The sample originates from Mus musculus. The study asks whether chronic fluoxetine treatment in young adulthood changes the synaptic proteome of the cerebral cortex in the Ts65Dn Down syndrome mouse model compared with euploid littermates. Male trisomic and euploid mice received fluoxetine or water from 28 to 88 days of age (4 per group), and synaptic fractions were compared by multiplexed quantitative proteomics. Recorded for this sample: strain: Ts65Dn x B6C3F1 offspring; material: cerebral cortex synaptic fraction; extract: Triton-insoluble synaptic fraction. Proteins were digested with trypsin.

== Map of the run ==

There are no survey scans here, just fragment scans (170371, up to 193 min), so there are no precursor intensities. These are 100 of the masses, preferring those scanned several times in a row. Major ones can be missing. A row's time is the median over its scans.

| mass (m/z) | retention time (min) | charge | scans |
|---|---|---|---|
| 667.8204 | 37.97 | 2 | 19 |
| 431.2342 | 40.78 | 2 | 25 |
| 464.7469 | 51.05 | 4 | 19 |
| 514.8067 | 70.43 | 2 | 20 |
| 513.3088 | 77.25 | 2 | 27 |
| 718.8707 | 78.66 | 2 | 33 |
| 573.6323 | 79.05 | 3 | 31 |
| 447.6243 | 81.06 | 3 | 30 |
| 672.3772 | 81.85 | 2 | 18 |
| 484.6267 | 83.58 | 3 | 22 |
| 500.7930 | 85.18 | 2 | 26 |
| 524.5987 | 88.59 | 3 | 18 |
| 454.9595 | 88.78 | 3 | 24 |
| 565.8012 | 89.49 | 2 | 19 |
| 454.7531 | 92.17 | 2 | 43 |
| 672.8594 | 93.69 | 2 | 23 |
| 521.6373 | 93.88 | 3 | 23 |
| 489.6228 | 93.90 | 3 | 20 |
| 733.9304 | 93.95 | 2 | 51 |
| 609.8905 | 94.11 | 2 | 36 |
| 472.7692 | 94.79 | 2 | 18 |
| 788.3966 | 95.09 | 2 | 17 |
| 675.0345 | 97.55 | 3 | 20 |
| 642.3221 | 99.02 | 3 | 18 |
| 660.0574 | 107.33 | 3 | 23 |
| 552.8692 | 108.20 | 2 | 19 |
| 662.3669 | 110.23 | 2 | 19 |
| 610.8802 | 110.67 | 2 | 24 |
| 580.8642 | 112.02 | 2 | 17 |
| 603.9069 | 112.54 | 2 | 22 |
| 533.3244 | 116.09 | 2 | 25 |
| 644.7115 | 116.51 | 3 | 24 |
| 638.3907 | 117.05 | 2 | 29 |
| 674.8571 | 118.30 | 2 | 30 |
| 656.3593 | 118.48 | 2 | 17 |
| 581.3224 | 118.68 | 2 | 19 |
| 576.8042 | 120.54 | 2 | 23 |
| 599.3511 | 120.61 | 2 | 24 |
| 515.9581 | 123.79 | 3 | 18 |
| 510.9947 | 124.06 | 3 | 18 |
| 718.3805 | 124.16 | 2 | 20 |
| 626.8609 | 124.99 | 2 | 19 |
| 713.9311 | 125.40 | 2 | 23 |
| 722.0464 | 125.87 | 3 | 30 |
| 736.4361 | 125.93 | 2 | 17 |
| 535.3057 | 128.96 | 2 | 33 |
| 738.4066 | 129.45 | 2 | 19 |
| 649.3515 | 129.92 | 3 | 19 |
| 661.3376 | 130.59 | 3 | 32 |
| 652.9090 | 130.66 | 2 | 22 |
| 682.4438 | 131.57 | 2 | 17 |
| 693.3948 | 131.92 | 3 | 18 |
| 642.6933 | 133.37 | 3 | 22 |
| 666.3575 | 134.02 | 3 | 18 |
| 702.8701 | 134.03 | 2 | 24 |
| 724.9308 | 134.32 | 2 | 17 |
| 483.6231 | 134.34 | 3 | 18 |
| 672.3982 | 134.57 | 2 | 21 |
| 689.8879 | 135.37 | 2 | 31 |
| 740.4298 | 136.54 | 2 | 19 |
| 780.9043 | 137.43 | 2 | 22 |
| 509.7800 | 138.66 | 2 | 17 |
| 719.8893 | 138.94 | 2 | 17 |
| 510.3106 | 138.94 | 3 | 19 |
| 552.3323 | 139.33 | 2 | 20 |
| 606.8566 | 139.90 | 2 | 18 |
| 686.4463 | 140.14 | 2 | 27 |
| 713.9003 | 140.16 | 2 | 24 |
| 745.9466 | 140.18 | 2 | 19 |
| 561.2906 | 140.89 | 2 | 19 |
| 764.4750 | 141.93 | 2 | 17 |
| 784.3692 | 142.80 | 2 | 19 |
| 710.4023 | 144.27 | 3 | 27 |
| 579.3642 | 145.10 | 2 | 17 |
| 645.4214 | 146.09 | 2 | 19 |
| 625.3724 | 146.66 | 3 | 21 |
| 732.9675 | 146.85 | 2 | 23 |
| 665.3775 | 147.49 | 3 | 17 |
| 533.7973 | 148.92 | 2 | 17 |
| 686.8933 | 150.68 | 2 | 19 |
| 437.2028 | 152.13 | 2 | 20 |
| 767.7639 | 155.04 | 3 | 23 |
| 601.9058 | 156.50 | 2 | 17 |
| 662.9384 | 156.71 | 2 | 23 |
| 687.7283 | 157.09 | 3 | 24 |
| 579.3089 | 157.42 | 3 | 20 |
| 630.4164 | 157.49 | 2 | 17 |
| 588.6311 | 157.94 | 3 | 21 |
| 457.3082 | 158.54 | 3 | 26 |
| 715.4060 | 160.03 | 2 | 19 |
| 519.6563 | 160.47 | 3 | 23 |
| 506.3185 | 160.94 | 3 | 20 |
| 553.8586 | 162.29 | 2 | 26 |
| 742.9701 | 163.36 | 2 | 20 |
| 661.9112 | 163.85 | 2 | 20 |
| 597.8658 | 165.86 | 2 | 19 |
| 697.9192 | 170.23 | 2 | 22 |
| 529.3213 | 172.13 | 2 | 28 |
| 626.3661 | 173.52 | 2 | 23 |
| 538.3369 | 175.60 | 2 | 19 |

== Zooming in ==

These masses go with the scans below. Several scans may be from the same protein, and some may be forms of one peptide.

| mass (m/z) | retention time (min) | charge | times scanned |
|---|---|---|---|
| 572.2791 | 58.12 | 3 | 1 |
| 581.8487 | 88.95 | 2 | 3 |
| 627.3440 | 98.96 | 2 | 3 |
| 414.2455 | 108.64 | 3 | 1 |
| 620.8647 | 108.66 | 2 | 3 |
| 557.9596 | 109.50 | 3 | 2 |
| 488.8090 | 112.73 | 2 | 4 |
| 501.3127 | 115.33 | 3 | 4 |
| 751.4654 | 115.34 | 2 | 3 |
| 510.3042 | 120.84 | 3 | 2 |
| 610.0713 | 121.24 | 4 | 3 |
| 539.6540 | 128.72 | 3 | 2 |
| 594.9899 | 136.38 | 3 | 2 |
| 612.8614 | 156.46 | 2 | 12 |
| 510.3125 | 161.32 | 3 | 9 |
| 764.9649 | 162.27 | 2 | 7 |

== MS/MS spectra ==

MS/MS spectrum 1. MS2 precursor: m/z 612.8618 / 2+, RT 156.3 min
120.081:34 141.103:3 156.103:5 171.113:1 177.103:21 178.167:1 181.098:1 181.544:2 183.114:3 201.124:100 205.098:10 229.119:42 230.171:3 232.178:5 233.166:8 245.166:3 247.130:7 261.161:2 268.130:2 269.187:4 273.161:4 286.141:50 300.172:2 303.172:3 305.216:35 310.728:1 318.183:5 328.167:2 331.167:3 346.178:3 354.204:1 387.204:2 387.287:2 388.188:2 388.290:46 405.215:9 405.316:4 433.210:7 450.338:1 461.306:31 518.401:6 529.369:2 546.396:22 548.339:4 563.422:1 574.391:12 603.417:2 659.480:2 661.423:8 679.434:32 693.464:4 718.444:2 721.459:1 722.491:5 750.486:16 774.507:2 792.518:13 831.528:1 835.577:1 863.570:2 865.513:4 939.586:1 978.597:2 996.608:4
Identified fragments: 247.130: y2, 679.434: y3, 792.518: y4, 939.586: y5, 996.608: y6, 229.119: b2, 286.141: b3, 433.210: b4, 978.597: b6, 661.423: y3-H2O, 774.507: y4-H2O, 268.130: b3-H2O, 201.124: a2, 405.215: a4, 171.113: IG internal, 177.103: GF-CO internal, 205.098: GF internal, 233.166: FI-CO internal, 261.161: FI internal, 318.183: IGF internal, 518.401: IK(tmtpro)-CO internal, 546.396: IK(tmtpro) internal, 659.480: IK(tmtpro)L internal, 693.464: FIK(tmtpro) internal, 750.486: GFIK(tmtpro) internal, 120.081: Imm-F, 305.216: cleaved tag
Suggested sequence: DIGFIK(tmtpro)LD (confidence 95%)

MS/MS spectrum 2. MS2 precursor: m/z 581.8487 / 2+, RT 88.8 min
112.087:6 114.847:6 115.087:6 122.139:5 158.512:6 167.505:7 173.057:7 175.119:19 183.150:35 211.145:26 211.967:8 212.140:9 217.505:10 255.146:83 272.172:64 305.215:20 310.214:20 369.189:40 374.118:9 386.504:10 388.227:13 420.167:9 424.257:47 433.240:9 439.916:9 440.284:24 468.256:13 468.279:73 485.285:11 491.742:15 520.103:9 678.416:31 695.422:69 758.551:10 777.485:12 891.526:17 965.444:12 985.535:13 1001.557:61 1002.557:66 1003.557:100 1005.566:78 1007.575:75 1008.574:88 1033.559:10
Identified fragments: 175.119: y1, 272.172: y2, 485.285: y4, 695.422: y6, 468.279: b1, 678.416: b3, 777.485: b4, 891.526: b5, 255.146: y2-NH3, 369.189: y3-NH3, 468.256: y4-NH3, 440.284: a1, 310.214: PIV internal, 424.257: PIVN internal, 112.087: Imm-R-NH3, 305.215: cleaved tag
Suggested sequence: (tmtpro)-YPIVNPR (confidence 98%)

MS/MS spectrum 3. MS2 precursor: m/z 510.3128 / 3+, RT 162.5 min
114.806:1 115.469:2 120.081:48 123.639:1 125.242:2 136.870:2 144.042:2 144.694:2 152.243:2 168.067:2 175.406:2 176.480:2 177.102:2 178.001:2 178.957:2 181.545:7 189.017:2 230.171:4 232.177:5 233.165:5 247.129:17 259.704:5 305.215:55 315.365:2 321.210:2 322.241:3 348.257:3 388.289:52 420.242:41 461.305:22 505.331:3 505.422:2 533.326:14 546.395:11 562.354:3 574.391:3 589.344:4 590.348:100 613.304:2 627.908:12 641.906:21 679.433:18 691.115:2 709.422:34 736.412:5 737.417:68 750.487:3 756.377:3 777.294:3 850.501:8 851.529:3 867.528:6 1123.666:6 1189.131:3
Compared with scan 1, the neutral mass is about 304.21 Da heavier. Shared peaks include that scan's y2 and y3. Moved by the same mass: that scan's b2 to 533.326, b3 to 590.348, b4 to 737.417.
Identified fragments: 247.129: y2, 679.433: y3, 420.242: b1, 533.326: b2, 590.348: b3, 737.417: b4, 850.501: b5, 641.906: b6²⁺, 505.331: a2, 562.354: a3, 709.422: a4, 546.395: IK(tmtpro) internal, 750.487: GFIK(tmtpro) internal, 120.081: Imm-F, 305.215: cleaved tag
Suggested sequence: (tmtpro)-DIGFIK(tmtpro)LD (confidence 99%)

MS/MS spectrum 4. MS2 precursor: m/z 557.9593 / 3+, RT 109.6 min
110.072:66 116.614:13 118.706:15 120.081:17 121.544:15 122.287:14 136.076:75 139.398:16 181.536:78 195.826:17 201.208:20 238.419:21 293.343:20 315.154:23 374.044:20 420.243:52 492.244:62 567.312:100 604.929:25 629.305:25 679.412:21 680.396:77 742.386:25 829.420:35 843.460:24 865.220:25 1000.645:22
Identified fragments: 492.244: y4, 629.305: y5, 315.154: y5²⁺, 742.386: y6, 829.420: y7, 420.243: b1, 567.312: b2, 680.396: b3, 843.460: b4, 110.072: Imm-H, 120.081: Imm-F, 136.076: Imm-Y
Suggested sequence: (tmtpro)-DFIYSLHSTER (confidence 99%)

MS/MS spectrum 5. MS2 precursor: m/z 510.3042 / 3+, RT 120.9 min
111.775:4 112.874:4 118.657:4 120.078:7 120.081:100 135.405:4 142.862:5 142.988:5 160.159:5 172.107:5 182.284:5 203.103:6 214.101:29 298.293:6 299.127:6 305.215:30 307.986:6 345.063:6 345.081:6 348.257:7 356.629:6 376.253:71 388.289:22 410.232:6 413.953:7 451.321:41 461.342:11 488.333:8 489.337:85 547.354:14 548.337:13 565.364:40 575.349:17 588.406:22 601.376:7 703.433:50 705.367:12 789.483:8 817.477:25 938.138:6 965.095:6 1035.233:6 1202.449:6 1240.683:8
Identified fragments: 451.321: y1, 565.364: y2, 376.253: b1, 489.337: b2, 588.406: b3, 703.433: b4, 817.477: b5, 547.354: y2-H2O, 548.337: y2-NH3, 348.257: a1, 461.342: a2, 789.483: a5, 120.081: Imm-F, 305.215: cleaved tag
Suggested sequence: (tmtpro)-ALVDNFNK(tmtpro) (confidence 99%)

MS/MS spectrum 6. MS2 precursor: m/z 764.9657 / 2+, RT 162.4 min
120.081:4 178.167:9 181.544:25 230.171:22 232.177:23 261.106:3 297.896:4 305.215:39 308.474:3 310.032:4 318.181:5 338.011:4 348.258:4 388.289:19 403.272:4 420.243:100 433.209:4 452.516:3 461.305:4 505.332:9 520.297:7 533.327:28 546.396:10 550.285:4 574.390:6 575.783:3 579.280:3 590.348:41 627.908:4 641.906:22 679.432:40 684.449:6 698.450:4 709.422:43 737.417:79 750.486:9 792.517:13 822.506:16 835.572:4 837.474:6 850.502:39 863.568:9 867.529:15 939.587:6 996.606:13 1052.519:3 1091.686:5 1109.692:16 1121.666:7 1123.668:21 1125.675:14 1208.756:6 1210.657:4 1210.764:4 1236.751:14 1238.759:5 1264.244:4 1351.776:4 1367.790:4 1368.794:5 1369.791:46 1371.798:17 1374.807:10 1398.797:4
Same neutral mass as scan 3, in a different charge state and at about the same time. The peaks in common include that scan's b1, b2, b3, b4, b5, b6²⁺ and y3.
Identified fragments: 679.432: y3, 792.517: y4, 939.587: y5, 996.606: y6, 1109.692: y7, 420.243: b1, 533.327: b2, 590.348: b3, 737.417: b4, 850.502: b5, 641.906: b6²⁺, 698.450: b7²⁺, 1091.686: y7-H2O, 505.332: a2, 709.422: a4, 822.506: a5, 318.181: IGF internal, 546.396: IK(tmtpro) internal, 750.486: GFIK(tmtpro) internal, 120.081: Imm-F, 305.215: cleaved tag
Suggested sequence: (tmtpro)-DIGFIK(tmtpro)LD (confidence 99%)

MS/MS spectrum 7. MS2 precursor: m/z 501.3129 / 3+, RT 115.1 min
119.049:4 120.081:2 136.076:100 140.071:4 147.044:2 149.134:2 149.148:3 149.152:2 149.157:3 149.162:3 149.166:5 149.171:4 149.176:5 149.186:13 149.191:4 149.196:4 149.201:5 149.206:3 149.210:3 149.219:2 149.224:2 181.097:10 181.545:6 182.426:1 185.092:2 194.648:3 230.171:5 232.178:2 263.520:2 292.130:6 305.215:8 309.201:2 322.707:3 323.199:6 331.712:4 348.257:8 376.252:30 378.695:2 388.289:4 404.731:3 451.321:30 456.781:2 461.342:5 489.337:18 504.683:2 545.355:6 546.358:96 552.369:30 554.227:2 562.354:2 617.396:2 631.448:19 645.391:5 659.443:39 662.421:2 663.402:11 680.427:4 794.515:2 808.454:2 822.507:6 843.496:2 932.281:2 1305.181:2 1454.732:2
Identified fragments: 451.321: y1, 552.369: y2, 680.427: y3, 843.496: y4, 376.252: b1, 489.337: b2, 546.358: b3, 659.443: b4, 822.507: b5, 662.421: y3-H2O, 663.402: y3-NH3, 331.712: y3-H2O²⁺, 348.257: a1, 461.342: a2, 631.448: a4, 794.515: a5, 292.130: YQ internal, 136.076: Imm-Y, 305.215: cleaved tag
Suggested sequence: (tmtpro)-ALGIYQTK(tmtpro) (confidence 99%)

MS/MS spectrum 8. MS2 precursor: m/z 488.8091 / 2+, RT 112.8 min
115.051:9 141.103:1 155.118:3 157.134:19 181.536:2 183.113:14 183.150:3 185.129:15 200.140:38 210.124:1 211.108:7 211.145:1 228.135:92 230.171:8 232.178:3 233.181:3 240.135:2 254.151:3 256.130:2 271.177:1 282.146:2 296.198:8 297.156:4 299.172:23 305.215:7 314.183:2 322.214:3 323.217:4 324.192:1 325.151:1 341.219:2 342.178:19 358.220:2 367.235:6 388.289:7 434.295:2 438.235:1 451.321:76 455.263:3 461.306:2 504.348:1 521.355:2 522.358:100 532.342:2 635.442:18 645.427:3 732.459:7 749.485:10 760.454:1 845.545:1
Identified fragments: 451.321: y1, 522.358: y2, 749.485: y4, 115.051: b2, 228.135: b3, 341.219: b4, 455.263: b5, 434.295: y1-NH3, 504.348: y2-H2O, 732.459: y4-NH3, 845.545: y5-NH3, 210.124: b3-H2O, 438.235: b5-NH3, 200.140: a3, 299.172: LNA internal, 305.215: cleaved tag
Suggested sequence: GGILNAK(tmtpro) (confidence 75%)

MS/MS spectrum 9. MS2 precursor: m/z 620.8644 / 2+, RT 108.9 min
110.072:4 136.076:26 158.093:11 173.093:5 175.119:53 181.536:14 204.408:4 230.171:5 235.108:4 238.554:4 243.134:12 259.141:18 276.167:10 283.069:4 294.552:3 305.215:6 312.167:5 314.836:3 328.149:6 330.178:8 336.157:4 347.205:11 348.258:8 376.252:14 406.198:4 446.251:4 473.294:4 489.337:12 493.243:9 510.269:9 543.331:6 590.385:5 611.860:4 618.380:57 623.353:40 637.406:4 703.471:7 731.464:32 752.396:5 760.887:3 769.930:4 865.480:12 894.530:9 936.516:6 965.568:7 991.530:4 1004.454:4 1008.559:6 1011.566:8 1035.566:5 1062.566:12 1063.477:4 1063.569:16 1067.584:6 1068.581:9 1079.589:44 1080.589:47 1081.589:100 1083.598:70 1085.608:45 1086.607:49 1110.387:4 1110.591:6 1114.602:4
Identified fragments: 175.119: y1, 276.167: y2, 347.205: y3, 510.269: y4, 623.353: y5, 752.396: y6, 865.480: y7, 376.252: b1, 489.337: b2, 618.380: b3, 731.464: b4, 894.530: b5, 965.568: b6, 158.093: y1-NH3, 259.141: y2-NH3, 330.178: y3-NH3, 493.243: y4-NH3, 348.258: a1, 590.385: a3, 703.471: a4, 611.860: p-H2O²⁺, 336.157: YAT internal, 406.198: EIY internal, 136.076: Imm-Y, 305.215: cleaved tag
Suggested sequence: (tmtpro)-ALEIYATR (confidence 99%)

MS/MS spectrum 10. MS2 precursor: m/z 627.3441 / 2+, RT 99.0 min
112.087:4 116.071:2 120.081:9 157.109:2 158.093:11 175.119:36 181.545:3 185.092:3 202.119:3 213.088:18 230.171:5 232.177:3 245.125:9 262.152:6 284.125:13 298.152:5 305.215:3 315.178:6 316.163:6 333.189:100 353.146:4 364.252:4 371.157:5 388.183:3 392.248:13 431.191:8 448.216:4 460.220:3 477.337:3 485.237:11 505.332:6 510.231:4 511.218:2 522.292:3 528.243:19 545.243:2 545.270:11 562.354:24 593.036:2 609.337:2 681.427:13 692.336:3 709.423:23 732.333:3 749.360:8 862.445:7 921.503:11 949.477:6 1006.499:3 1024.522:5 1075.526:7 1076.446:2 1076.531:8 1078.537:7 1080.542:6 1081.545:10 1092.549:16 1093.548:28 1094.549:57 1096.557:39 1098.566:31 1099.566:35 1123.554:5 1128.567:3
Identified fragments: 175.119: y1, 262.152: y2, 333.189: y3, 448.216: y4, 545.270: y5, 692.336: y6, 749.360: y7, 862.445: y8, 392.248: b1, 505.332: b2, 562.354: b3, 709.423: b4, 921.503: b6, 157.109: y1-H2O, 158.093: y1-NH3, 245.125: y2-NH3, 315.178: y3-H2O, 316.163: y3-NH3, 431.191: y4-NH3, 528.243: y5-NH3, 732.333: y7-NH3, 364.252: a1, 477.337: a2, 681.427: a4, 185.092: PD-CO internal, 213.088: PD internal, 284.125: PDA internal, 371.157: PDAS internal, 112.087: Imm-R-NH3, 120.081: Imm-F, 305.215: cleaved tag
Suggested sequence: (tmtpro)-SLGFPDASR (confidence 99%)

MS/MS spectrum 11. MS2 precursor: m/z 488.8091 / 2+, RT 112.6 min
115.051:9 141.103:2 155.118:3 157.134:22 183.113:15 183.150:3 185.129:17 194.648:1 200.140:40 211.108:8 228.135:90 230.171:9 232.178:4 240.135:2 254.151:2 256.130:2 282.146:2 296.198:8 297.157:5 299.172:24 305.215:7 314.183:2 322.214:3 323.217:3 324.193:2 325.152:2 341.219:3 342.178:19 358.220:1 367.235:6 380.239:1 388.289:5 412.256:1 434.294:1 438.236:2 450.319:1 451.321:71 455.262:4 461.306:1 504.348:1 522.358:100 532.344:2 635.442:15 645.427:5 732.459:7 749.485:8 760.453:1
Identified fragments: 451.321: y1, 749.485: y4, 115.051: b2, 228.135: b3, 341.219: b4, 412.256: b5, 434.294: y1-NH3, 732.459: y4-NH3, 200.140: a3, 157.134: LA-CO internal, 185.129: LA internal, 299.172: LAN internal, 305.215: cleaved tag
Suggested sequence: GGILANK(tmtpro) (confidence 90%)

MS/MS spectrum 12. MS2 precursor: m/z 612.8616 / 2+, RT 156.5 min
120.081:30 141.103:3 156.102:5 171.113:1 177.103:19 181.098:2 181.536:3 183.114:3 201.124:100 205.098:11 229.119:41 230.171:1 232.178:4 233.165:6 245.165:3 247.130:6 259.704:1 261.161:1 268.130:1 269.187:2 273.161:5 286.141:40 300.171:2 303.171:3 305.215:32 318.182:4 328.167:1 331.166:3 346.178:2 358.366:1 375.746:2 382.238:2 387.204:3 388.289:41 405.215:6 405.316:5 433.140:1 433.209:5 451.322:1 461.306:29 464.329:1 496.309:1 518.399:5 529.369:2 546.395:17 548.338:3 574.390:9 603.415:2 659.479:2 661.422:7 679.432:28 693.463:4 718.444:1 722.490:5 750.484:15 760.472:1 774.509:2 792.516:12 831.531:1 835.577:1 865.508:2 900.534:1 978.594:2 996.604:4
Same precursor as scan 1 and at about the same time. Shared peaks include scan 1's b2, b3, b4, b6, y2, y3, y4 and y6.
Identified fragments: 247.130: y2, 679.432: y3, 792.516: y4, 996.604: y6, 229.119: b2, 286.141: b3, 433.209: b4, 978.594: b6, 661.422: y3-H2O, 774.509: y4-H2O, 268.130: b3-H2O, 201.124: a2, 405.215: a4, 171.113: IG internal, 177.103: GF-CO internal, 205.098: GF internal, 233.165: FI-CO internal, 261.161: FI internal, 318.182: IGF internal, 518.399: IK(tmtpro)-CO internal, 546.395: IK(tmtpro) internal, 659.479: IK(tmtpro)L internal, 693.463: FIK(tmtpro) internal, 750.484: GFIK(tmtpro) internal, 120.081: Imm-F, 305.215: cleaved tag
Suggested sequence: DIGFIK(tmtpro)LD (confidence 95%)

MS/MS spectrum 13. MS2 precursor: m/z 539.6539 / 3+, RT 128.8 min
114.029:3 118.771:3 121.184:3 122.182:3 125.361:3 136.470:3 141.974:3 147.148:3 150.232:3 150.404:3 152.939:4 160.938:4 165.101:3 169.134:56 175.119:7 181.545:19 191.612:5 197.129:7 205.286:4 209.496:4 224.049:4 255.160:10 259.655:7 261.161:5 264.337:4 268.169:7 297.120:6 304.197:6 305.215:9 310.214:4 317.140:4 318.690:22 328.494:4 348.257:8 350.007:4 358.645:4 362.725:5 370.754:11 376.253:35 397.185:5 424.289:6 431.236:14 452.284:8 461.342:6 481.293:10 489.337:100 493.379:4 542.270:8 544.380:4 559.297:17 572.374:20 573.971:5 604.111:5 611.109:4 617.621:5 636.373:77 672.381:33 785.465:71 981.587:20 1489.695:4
Identified fragments: 175.119: y1, 431.236: y4, 559.297: y5, 672.381: y6, 785.465: y7, 981.587: y9, 376.253: b1, 489.337: b2, 636.373: b3, 542.270: y5-NH3, 572.374: b3-CH4SO, 348.257: a1, 461.342: a2, 169.134: PV-CO internal, 197.129: PV internal, 310.214: PVL internal, 305.215: cleaved tag
Suggested sequence: (tmtpro)-ALM(ox)PVLLQGQAR (confidence 99%)

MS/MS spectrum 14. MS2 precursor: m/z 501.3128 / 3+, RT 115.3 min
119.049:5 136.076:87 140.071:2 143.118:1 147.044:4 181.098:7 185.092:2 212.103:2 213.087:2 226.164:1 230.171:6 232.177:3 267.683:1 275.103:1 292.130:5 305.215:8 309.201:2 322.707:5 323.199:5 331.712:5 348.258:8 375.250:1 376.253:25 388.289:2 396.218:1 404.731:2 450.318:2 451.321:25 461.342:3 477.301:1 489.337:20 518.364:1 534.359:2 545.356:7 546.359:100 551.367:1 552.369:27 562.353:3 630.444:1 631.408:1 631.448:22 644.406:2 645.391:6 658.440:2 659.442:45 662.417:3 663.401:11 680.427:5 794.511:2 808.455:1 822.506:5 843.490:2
Same precursor as scan 7 and at about the same time. Shared peaks include scan 7's b2, b3, b4, b5, y1, y2, y3 and y4.
Identified fragments: 451.321: y1, 226.164: y1²⁺, 552.369: y2, 680.427: y3, 843.490: y4, 376.253: b1, 489.337: b2, 546.359: b3, 659.442: b4, 822.506: b5, 534.359: y2-H2O, 267.683: y2-H2O²⁺, 662.417: y3-H2O, 663.401: y3-NH3, 331.712: y3-H2O²⁺, 348.258: a1, 461.342: a2, 518.364: a3, 631.448: a4, 794.511: a5, 292.130: YQ internal, 136.076: Imm-Y, 305.215: cleaved tag
Suggested sequence: (tmtpro)-ALGIYQTK(tmtpro) (confidence 99%)

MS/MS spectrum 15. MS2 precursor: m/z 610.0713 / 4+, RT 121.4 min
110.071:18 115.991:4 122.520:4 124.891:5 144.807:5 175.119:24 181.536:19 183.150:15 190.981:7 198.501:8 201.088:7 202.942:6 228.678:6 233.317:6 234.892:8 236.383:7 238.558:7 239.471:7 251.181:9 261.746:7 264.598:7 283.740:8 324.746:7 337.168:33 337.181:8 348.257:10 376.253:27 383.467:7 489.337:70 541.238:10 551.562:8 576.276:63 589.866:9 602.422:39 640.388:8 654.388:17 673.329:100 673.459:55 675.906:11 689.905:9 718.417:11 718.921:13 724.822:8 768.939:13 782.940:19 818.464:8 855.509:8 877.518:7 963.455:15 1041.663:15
Identified fragments: 175.119: y1, 576.276: y5, 673.329: y6, 337.168: y6²⁺, 376.253: b1, 489.337: b2, 602.422: b3, 673.459: b4, 1041.663: b8, 589.866: b9²⁺, 654.388: b10²⁺, 689.905: b11²⁺, 718.417: b12²⁺, 782.940: b13²⁺, 818.464: b14²⁺, 348.257: a1, 201.088: EA internal, 110.071: Imm-H, 718.921: b12²⁺+i
Suggested sequence: (tmtpro)-ALLAPLASHEAGEAEPGSQER (confidence 99%)

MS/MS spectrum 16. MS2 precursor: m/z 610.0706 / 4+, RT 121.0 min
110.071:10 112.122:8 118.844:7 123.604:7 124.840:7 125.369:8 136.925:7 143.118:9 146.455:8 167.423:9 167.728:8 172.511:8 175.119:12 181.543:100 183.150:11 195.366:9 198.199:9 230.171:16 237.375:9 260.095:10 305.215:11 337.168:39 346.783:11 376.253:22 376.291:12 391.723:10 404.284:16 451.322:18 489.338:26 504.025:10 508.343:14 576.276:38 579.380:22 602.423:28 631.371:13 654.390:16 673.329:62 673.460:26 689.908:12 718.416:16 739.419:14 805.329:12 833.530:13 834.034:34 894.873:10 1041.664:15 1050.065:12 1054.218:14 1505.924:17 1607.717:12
The same precursor as scan 15 and at about the same time. Shared peaks include scan 15's b8, b10²⁺, b11²⁺, b12²⁺, y1, y5, y6 and y6²⁺.
Identified fragments: 175.119: y1, 576.276: y5, 673.329: y6, 337.168: y6²⁺, 376.253: b1, 489.338: b2, 602.423: b3, 673.460: b4, 1041.664: b8, 654.390: b10²⁺, 689.908: b11²⁺, 718.416: b12²⁺, 110.071: Imm-H, 305.215: cleaved tag
Suggested sequence: (tmtpro)-ALLAPLASHEAGEAEPGSQER (confidence 99%)

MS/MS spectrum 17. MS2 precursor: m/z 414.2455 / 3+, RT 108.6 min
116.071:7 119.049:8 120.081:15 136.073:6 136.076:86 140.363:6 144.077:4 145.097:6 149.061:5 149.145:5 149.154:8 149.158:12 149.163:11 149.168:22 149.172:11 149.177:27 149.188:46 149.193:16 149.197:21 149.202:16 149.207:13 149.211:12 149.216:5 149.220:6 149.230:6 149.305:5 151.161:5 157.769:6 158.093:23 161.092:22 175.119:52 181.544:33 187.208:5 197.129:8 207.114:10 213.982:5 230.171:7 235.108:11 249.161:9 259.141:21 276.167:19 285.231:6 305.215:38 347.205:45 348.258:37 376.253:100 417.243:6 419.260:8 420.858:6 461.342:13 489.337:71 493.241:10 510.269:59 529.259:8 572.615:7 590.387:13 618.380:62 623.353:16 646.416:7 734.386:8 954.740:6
Same neutral mass as scan 9, in a different charge state and at about the same time. The peaks in common include scan 9's b1, b2, b3, y1, y2, y3, y4 and y5.
Identified fragments: 175.119: y1, 276.167: y2, 347.205: y3, 510.269: y4, 623.353: y5, 376.253: b1, 489.337: b2, 618.380: b3, 158.093: y1-NH3, 259.141: y2-NH3, 493.241: y4-NH3, 734.386: y6-H2O, 348.258: a1, 461.342: a2, 590.387: a3, 207.114: YA-CO internal, 235.108: YA internal, 136.076: Imm-Y, 305.215: cleaved tag
Suggested sequence: (tmtpro)-ALEIYATR (confidence 99%)

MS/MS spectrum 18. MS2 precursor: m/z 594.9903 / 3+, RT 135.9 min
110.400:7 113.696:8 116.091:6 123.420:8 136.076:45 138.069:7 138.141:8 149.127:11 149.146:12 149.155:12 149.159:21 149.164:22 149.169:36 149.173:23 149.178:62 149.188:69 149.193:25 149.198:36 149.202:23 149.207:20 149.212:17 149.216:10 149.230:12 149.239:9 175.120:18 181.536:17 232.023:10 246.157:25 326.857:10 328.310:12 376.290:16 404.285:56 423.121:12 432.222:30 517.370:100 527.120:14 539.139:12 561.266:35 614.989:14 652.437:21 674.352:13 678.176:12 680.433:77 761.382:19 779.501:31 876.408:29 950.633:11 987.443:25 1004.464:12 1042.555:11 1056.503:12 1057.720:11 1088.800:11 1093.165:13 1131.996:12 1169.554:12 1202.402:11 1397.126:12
Identified fragments: 175.120: y1, 246.157: y2, 432.222: y4, 561.266: y5, 674.352: y6, 761.382: y7, 876.408: y8, 1004.464: y9, 404.285: b1, 517.370: b2, 680.433: b3, 779.501: b4, 987.443: y9-NH3, 376.290: a1, 652.437: a3, 136.076: Imm-Y
Suggested sequence: (tmtpro)-VLYVQDSLEGEAR (confidence 99%)

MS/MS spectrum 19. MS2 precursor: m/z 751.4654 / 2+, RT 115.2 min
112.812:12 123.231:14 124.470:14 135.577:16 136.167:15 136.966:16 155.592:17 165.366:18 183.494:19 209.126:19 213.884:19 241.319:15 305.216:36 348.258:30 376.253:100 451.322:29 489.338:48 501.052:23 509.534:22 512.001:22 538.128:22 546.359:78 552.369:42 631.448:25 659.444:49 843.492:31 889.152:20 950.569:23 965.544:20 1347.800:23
Same neutral mass as scan 14, at another charge and at about the same time. Recurring here: that scan's b1, b2, b3, b4, y1, y2 and y4.
Identified fragments: 451.322: y1, 552.369: y2, 843.492: y4, 376.253: b1, 489.338: b2, 546.359: b3, 659.444: b4, 950.569: b6, 348.258: a1, 631.448: a4, 305.216: cleaved tag
Suggested sequence: (tmtpro)-ALGIYQTK(tmtpro) (confidence 99%)

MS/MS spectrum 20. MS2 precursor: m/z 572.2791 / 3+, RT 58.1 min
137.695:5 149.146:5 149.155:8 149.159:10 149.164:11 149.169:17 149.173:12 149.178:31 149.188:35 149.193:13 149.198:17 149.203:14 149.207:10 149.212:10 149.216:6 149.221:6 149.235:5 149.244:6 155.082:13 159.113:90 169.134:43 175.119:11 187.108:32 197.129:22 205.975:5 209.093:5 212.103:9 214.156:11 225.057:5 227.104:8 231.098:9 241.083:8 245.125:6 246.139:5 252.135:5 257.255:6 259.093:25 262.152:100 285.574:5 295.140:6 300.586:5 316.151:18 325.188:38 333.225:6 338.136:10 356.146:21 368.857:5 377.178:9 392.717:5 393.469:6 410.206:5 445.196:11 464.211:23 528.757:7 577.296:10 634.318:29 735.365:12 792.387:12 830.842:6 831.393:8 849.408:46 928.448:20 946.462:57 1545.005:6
Identified fragments: 175.119: y1, 262.152: y2, 377.178: y3, 464.211: y4, 577.296: y5, 634.318: y6, 735.365: y7, 792.387: y8, 849.408: y9, 946.462: y10, 187.108: b2, 316.151: b3, 445.196: b4, 245.125: y2-NH3, 831.393: y9-H2O, 928.448: y10-H2O, 528.757: y11-H2O²⁺, 159.113: a2, 155.082: PG internal, 169.134: PV-CO internal, 197.129: PV internal, 209.093: EP-H2O internal, 212.103: PGG internal, 227.104: EP internal, 231.098: EE-CO internal, 241.083: EE-H2O internal, 259.093: EE internal, 325.188: PVQ internal, 338.136: EEP-H2O internal, 356.146: EEP internal
Suggested sequence: SVEEPVQPGGTGLSDSR (confidence 99%)

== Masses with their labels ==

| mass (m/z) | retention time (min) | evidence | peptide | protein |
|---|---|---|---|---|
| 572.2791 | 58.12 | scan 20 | SVEEPVQPGGTGLSDSR | Klc2 |
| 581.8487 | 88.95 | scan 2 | (tmtpro)-YPIVNPR | Hapln4 |
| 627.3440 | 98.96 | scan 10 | (tmtpro)-SLGFPDASR | Hapln4 |
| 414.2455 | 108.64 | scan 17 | (tmtpro)-ALEIYATR | Klc2 |
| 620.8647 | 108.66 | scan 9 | (tmtpro)-ALEIYATR | Klc2 |
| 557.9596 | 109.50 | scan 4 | (tmtpro)-DFIYSLHSTER | Tmem65 |
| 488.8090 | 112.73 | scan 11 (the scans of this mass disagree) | GGILANK(tmtpro) | Prep |
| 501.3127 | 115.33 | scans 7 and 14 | (tmtpro)-ALGIYQTK(tmtpro) | a variant or close relative of Klc2 |
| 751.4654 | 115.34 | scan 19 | (tmtpro)-ALGIYQTK(tmtpro) | a variant or close relative of Klc2 |
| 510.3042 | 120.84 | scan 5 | (tmtpro)-ALVDNFNK(tmtpro) | Creld1 |
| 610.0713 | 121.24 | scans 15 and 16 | (tmtpro)-ALLAPLASHEAGEAEPGSQER | Klc2 |
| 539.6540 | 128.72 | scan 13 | (tmtpro)-ALM(ox)PVLLQGQAR | Abhd16a |
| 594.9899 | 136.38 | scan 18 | (tmtpro)-VLYVQDSLEGEAR | Prep |
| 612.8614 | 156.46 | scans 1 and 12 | DIGFIK(tmtpro)LD | Rps29 |
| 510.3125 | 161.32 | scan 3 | (tmtpro)-DIGFIK(tmtpro)LD | Rps29 |
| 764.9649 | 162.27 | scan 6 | (tmtpro)-DIGFIK(tmtpro)LD | Rps29 |

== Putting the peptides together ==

- Scans 2 and 10: 2 peptides of Hyaluronan and proteoglycan link protein 4 (Hapln4, Q80WM4). These scans cover residues 328-334 and 346-354 of its 400 residues.
- Scans 7, 9, 14, 15, 16, 17, 19 and 20: 4 peptides of Kinesin light chain (Klc2, Q91YS4) or of its close relatives.
- Scans 11 and 18: 2 peptides of Prolyl endopeptidase (Prep, Q9QUR6). These scans cover residues 99-111 and 517-523 of its 710 residues.